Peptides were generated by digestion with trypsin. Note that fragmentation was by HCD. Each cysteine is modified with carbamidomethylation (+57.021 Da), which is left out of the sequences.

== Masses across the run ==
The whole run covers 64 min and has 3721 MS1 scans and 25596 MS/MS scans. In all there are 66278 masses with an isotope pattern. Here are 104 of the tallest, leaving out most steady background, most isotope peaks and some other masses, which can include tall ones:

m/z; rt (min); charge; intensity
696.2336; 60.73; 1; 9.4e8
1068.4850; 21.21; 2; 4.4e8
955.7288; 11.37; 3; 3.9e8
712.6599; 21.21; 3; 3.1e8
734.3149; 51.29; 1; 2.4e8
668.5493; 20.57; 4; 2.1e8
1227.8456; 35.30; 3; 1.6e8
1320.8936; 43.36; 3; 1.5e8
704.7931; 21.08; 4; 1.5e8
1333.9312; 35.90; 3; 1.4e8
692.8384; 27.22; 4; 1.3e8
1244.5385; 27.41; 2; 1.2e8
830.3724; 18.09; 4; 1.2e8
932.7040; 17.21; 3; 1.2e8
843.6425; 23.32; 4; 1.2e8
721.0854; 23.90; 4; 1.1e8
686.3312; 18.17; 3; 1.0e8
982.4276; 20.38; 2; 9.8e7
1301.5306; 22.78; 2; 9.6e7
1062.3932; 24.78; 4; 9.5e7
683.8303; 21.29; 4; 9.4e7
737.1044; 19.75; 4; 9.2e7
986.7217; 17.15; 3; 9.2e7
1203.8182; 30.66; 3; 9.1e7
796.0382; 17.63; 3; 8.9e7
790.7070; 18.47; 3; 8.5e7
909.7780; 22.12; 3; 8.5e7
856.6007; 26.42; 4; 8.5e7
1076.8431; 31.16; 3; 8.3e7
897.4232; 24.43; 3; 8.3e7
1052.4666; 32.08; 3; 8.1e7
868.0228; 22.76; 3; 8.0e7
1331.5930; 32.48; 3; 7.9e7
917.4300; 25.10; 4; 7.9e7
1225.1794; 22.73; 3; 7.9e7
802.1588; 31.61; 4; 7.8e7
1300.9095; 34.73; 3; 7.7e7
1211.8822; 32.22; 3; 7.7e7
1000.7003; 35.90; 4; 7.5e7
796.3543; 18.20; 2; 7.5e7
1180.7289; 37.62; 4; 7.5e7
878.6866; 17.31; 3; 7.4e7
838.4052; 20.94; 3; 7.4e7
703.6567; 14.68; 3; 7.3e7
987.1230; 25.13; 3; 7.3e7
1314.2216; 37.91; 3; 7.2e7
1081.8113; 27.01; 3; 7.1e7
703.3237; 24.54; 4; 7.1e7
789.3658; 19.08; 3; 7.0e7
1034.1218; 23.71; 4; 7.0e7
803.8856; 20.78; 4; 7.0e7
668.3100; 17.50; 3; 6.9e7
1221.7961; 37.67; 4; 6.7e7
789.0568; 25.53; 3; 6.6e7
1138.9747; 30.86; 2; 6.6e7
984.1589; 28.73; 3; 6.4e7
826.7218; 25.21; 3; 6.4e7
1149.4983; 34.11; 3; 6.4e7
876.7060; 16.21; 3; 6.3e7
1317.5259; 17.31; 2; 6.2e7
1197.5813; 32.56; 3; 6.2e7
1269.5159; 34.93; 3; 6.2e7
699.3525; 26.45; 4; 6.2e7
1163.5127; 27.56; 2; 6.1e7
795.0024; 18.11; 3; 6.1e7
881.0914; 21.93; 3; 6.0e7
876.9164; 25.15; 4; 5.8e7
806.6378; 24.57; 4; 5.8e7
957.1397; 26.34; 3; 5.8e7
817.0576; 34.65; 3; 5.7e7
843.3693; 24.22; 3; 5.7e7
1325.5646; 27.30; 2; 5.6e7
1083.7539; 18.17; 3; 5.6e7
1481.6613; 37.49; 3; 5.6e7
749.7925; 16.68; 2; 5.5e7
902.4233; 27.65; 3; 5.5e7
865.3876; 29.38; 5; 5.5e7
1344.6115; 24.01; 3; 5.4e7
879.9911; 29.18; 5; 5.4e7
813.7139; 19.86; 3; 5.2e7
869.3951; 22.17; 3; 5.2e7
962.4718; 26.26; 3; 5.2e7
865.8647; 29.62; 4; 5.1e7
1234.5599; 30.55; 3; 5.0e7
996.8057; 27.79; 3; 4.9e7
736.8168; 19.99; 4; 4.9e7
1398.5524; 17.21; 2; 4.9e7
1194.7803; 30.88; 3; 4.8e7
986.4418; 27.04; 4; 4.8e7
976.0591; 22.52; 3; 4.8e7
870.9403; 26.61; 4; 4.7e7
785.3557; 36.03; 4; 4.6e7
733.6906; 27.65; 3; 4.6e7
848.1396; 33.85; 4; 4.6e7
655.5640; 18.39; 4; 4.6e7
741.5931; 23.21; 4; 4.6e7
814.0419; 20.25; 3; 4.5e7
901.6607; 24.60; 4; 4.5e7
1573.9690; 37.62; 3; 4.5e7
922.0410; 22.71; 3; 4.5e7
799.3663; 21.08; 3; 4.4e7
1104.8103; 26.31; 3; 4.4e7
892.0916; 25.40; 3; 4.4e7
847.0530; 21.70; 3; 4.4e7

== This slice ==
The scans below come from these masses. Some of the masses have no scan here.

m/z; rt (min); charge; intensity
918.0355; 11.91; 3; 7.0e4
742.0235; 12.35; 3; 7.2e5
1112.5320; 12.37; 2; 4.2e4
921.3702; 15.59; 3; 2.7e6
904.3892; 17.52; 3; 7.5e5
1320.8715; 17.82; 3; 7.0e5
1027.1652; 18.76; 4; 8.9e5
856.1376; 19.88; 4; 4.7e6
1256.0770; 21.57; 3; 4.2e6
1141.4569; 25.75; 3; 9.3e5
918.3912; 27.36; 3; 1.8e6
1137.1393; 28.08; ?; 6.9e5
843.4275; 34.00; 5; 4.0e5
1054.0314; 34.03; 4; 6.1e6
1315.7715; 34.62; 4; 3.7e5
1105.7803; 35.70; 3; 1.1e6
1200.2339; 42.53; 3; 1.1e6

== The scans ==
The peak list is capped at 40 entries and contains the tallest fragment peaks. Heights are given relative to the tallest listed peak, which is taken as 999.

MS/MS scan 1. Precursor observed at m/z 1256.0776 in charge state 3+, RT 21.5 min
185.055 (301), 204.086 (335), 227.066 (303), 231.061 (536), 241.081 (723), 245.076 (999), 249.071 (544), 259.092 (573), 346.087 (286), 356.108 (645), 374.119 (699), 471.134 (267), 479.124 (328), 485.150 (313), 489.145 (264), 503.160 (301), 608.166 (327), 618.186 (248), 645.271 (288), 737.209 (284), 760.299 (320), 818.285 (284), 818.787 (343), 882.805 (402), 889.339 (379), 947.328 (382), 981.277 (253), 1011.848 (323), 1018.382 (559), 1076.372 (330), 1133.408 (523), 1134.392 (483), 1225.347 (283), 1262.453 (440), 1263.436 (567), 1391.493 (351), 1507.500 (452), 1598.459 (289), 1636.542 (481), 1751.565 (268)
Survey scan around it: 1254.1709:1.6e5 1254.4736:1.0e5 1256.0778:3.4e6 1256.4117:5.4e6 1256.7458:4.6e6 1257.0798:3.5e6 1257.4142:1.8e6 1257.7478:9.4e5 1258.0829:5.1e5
Sequence: EEEDDEEDEEDEEEEEEKEDEDEEEEDDDE isolated at M+3 (prob. 60%) / none of these (prob. 40%)
Fragment annotation: 241.081: b2-H2O | 245.076: y2-H2O | 259.092: b2 | 346.087: internal-DDD | 356.108: internal-EED-H2O | 374.119: internal-EED | 485.150: b4-H2O | 489.145: internal-EEDD | 503.160: b4 | 618.186: b5 | 1751.565: b14

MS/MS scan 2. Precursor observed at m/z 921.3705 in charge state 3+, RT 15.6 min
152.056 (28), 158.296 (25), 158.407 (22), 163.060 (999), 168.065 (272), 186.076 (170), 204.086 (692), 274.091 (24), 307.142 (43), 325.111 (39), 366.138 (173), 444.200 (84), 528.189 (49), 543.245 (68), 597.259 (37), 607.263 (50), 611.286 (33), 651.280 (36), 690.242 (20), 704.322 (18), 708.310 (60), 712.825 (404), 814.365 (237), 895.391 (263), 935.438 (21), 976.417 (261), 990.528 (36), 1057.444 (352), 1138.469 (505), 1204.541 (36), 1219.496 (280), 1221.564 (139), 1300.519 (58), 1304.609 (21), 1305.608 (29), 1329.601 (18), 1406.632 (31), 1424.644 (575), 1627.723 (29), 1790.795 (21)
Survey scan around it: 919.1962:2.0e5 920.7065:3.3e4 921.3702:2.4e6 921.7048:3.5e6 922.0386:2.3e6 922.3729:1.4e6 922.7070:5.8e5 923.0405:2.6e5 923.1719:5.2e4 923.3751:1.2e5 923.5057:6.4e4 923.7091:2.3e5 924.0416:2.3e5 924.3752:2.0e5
Sequence: ASQN[Glycan:HexNAc2Hex7]ITYHCK (prob. 90%)
Fragment annotation: 168.065: ox HexNAc-2H2O | 186.076: ox HexNAc-H2O | 204.086: ox HexNAc | 307.142: y2 | 366.138: ox HexHexNAc | 444.200: y3 | 528.189: ox Hex2HexNAc | 543.245: Y2^3+ | 597.259: Y3^3+ | 607.263: y4 | 611.286: Y0^2+ | 651.280: Y4^3+ | 708.310: y5 | 712.825: Y1^2+ | 814.365: Y2^2+ | 895.391: Y3^2+ | 935.438: y7 | 976.417: Y4^2+ | 1057.444: b9-H2O | 1221.564: Y0 | 1424.644: Y1 | 1627.723: Y2

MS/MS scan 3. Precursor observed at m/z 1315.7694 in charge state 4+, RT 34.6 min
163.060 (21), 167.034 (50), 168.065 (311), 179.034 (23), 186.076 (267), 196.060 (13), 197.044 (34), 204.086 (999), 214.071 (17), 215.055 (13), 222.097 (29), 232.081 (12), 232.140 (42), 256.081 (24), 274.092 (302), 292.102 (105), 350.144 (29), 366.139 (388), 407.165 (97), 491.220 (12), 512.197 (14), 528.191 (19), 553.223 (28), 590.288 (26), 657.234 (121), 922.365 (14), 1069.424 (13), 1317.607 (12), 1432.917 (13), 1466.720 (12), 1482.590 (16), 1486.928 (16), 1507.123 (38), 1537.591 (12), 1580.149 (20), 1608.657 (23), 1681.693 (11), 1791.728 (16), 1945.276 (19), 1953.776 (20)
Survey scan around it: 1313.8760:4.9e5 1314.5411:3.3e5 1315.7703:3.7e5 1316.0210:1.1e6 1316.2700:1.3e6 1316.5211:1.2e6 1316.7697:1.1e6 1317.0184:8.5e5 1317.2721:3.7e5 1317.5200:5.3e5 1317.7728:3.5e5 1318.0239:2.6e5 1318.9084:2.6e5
Sequence: unknown

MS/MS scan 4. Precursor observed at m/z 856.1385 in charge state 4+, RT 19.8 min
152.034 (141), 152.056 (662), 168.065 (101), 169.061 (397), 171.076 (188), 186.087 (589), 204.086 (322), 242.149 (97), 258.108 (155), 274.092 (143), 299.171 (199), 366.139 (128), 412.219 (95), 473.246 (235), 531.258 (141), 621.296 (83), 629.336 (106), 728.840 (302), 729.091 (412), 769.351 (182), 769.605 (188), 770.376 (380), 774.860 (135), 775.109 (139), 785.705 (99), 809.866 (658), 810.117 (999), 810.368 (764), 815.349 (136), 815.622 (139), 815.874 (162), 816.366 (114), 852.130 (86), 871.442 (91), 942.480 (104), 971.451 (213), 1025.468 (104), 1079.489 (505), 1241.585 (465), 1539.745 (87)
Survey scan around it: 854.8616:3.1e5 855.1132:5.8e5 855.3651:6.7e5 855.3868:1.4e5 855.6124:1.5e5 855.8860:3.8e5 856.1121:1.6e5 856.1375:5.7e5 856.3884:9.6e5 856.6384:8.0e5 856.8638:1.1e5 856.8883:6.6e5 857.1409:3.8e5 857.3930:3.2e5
Sequence: unidentified

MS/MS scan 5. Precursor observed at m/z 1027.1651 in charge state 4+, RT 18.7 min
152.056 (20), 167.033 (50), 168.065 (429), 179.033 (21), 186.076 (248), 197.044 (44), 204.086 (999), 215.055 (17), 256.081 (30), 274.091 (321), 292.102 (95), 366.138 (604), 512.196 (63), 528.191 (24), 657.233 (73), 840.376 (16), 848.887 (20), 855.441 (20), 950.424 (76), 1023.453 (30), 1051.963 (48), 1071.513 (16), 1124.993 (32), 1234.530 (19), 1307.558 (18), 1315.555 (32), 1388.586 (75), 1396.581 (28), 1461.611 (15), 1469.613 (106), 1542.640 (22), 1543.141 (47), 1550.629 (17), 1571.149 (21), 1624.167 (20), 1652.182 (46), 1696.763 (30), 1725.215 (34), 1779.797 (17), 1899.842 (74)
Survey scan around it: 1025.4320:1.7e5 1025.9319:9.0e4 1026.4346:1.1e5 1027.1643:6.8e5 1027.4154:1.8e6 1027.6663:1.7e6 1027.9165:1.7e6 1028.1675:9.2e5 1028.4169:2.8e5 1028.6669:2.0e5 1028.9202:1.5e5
Sequence: unknown

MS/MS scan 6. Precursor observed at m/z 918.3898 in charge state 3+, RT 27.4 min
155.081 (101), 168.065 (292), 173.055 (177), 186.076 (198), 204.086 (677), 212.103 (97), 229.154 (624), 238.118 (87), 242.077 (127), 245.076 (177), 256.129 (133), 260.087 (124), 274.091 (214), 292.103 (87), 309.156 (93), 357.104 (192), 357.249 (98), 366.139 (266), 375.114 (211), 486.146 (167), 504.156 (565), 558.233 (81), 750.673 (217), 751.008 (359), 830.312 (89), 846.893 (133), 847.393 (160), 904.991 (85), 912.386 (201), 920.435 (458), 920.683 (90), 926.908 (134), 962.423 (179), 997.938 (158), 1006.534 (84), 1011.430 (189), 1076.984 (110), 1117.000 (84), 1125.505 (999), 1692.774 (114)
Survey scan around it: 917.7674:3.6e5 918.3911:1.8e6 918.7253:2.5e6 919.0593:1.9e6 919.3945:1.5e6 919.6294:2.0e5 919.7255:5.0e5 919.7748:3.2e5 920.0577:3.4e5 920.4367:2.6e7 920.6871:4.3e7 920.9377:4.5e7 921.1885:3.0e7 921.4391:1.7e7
Sequence: DGSDEPGTAACPNGSFHCTNTGYKPL (prob. 90%)
Fragment annotation: 155.081: internal-PG | 173.055: b2 | 212.103: internal-PN | 229.154: y2 | 238.118: internal-PGT-H2O | 242.077: b3-H2O | 245.076: internal-DE | 256.129: internal-PGT | 260.087: b3 | 357.104: b4-H2O | 357.249: y3 | 375.114: b4 | 486.146: b5-H2O | 504.156: b5 | 558.233: internal-PGTAAC | 830.312: b9 | 846.893: y15^2+ | 847.393: y15^2+ 13C | 912.386: prec-H2O^3+ | 926.908: y16^2+ | 962.423: y17^2+ | 997.938: y18^2+ | 1076.984: y20^2+ | 1117.000: y21-NH3^2+ | 1125.505: y21^2+ | 1692.774: y15

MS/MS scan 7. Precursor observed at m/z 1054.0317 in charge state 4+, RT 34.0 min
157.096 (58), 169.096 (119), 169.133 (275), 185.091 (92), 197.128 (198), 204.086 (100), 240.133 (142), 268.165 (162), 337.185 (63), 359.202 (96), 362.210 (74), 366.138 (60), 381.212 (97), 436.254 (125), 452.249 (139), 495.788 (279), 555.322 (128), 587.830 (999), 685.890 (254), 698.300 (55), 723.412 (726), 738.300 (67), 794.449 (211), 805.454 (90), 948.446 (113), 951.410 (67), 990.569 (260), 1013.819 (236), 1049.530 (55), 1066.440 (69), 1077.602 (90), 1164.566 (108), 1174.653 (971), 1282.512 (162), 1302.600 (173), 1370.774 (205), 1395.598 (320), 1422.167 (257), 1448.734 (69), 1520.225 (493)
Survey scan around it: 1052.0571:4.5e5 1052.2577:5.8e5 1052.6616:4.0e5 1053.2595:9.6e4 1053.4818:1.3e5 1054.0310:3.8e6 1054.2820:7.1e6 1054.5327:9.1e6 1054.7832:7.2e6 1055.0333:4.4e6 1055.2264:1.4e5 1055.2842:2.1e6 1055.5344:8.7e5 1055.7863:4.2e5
Sequence: GEGDIHENVDTDLPGSLGQSEEKPVPAAPVPSPVAPAPVPSR (prob. 90%)
Fragment annotation: 157.096: internal-PS-CO | 169.096: internal-PA | 169.133: internal-PV-CO | 185.091: internal-PS | 197.128: internal-PV | 240.133: internal-PAA | 268.165: internal-LPG | 337.185: internal-PAAP | 359.202: y3 | 362.210: y7^2+ | 381.212: internal-PVPS | 436.254: internal-PVPAA | 452.249: internal-PSPVA | 495.788: y10^2+ | 555.322: y5 | 587.830: y12^2+ | 685.890: y14^2+ | 698.300: b13^2+ | 723.412: y7 | 738.300: b7 | 794.449: y8 | 805.454: y17^2+ | 948.446: b28^3+ | 951.410: b9 | 990.569: y10 | 1013.819: b30^3+ | 1049.530: prec-H2O^4+ | 1066.440: b10 | 1077.602: y11 | 1174.653: y12 | 1282.512: b12 | 1302.600: b25^2+ | 1370.774: y14 | 1395.598: b13 | 1422.167: b28^2+ | 1520.225: b30^2+

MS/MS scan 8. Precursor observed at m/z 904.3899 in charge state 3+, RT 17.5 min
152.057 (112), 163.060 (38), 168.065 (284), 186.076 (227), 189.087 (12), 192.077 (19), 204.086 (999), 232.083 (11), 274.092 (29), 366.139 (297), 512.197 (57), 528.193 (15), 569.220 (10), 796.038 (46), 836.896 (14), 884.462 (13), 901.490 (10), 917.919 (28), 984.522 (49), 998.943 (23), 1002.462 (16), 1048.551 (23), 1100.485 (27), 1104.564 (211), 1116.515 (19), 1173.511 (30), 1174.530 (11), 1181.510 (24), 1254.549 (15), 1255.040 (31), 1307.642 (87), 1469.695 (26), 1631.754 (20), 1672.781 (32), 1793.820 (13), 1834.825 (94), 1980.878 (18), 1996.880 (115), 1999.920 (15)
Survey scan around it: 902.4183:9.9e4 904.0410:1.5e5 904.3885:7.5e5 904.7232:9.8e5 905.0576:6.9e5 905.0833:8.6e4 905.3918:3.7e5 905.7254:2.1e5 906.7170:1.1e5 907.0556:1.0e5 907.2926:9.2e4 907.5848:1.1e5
Sequence: no confident match

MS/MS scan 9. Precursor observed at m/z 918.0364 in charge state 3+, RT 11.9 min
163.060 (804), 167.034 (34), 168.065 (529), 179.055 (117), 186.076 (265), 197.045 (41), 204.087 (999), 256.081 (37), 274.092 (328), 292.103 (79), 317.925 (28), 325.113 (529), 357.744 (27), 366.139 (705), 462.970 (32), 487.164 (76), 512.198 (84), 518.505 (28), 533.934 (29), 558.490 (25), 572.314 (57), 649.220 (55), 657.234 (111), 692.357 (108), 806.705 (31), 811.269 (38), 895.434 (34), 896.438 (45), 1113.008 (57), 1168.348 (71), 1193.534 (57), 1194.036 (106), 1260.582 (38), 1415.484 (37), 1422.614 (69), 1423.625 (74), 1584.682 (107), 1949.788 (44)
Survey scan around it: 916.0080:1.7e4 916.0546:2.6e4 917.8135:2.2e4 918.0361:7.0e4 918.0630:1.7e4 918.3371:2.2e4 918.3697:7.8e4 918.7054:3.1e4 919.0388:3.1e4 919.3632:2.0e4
Sequence: CYYTDQKN[Glycan:HexNAc3Hex3Fuc1NeuAc1]K (prob. 90%)
Fragment annotation: 168.065: ox HexNAc-2H2O | 186.076: ox HexNAc-H2O | 204.087: ox HexNAc | 274.092: ox NeuAc-H2O | 292.103: ox NeuAc | 366.139: ox HexHexNAc | 487.164: b3 | 512.198: ox HexHexNAcFuc | 657.234: ox HexHexNAcNeuAc | 896.438: y7 | 1422.614: Y1 | 1423.625: Y1 13C | 1949.788: Y4

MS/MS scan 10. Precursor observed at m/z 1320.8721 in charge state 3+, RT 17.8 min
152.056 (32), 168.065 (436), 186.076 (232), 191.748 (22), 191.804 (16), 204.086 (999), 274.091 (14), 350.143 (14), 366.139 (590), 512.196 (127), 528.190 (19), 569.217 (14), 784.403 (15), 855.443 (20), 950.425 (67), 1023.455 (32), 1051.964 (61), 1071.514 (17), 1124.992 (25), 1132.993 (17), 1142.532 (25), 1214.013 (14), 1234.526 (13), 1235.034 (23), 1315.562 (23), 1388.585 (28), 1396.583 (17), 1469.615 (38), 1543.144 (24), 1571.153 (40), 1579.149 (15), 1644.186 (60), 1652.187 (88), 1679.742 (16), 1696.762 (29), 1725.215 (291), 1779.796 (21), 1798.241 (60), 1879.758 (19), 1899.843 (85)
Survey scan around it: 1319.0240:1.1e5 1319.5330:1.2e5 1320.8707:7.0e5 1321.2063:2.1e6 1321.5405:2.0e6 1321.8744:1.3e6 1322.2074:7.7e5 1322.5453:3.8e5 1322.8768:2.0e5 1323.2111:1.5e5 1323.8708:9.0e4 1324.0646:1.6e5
Sequence: not identified

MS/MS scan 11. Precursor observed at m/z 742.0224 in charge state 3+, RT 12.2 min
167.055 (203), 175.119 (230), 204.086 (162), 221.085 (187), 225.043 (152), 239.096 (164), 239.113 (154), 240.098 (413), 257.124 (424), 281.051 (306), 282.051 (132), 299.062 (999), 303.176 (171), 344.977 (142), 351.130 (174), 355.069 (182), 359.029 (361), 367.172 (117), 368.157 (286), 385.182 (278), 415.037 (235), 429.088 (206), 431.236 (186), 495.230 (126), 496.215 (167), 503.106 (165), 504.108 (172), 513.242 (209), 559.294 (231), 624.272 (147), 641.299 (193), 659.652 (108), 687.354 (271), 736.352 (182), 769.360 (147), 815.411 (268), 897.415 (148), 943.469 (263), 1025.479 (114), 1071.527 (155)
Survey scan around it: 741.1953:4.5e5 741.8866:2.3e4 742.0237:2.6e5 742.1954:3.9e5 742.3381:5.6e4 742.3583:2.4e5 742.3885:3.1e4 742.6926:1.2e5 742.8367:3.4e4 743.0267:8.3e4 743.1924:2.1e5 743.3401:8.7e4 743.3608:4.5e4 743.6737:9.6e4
Sequence: QQQQQQQQQQQQQQQQR (prob. 99%)
Fragment annotation: 175.119: y1 | 239.113: b2-H2O | 240.098: b2-NH3 | 257.124: b2 | 303.176: y2 | 367.172: b3-H2O | 368.157: b3-NH3 | 385.182: b3 | 431.236: y3 | 495.230: b4-H2O | 496.215: b4-NH3 | 513.242: b4 | 559.294: y4 | 624.272: b5-NH3 | 641.299: b5 | 687.354: y5 | 736.352: prec-NH3^3+ | 769.360: b6 | 815.411: y6 | 897.415: b7 | 943.469: y7 | 1025.479: b8 | 1071.527: y8

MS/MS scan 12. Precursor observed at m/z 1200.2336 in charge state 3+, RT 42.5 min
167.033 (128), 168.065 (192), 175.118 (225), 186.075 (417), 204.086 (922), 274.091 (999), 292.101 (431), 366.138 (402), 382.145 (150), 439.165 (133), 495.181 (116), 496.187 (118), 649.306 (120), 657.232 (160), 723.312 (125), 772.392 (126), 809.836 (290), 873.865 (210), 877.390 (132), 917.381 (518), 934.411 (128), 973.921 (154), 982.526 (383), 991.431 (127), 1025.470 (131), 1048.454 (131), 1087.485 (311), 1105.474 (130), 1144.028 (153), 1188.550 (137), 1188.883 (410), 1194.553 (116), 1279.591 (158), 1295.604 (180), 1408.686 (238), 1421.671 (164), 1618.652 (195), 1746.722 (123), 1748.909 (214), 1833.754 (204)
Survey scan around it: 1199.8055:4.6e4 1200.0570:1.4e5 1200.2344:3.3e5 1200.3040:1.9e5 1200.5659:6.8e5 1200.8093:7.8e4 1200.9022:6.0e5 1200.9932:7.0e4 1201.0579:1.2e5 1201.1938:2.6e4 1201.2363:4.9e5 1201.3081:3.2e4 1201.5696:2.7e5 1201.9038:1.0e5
Sequence: none found

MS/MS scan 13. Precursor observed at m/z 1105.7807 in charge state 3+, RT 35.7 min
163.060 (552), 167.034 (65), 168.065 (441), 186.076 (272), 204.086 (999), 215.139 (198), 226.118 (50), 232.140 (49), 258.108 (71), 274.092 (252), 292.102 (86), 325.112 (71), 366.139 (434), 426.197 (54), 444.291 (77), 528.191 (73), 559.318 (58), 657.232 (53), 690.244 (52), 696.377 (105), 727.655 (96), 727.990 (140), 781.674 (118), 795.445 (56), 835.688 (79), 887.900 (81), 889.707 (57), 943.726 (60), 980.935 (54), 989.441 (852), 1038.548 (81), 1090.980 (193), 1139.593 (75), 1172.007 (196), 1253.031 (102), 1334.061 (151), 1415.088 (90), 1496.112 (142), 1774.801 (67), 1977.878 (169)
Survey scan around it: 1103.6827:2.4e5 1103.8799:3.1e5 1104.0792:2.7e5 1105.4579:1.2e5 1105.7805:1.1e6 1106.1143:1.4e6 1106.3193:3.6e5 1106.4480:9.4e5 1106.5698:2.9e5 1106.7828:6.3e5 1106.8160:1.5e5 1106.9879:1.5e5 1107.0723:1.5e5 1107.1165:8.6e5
Sequence: no reliable match

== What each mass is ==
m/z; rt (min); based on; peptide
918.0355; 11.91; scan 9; CYYTDQKN[Glycan:HexNAc3Hex3Fuc1NeuAc1]K
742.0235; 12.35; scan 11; QQQQQQQQQQQQQQQQR
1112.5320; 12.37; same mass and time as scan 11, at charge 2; QQQQQQQQQQQQQQQQR
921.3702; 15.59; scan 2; ASQN[Glycan:HexNAc2Hex7]ITYHCK
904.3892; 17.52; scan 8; not assigned
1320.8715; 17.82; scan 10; not assigned
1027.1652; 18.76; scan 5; not assigned
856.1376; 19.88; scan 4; not assigned
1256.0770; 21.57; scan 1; EEEDDEEDEEDEEEEEEKEDEDEEEEDDDE isolated at M+3 (uncertain)
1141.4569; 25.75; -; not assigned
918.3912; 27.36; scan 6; DGSDEPGTAACPNGSFHCTNTGYKPL
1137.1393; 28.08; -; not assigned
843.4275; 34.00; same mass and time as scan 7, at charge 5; GEGDIHENVDTDLPGSLGQSEEKPVPAAPVPSPVAPAPVPSR
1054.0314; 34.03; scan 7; GEGDIHENVDTDLPGSLGQSEEKPVPAAPVPSPVAPAPVPSR
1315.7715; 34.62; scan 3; not assigned
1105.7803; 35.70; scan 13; not assigned
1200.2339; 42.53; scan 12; not assigned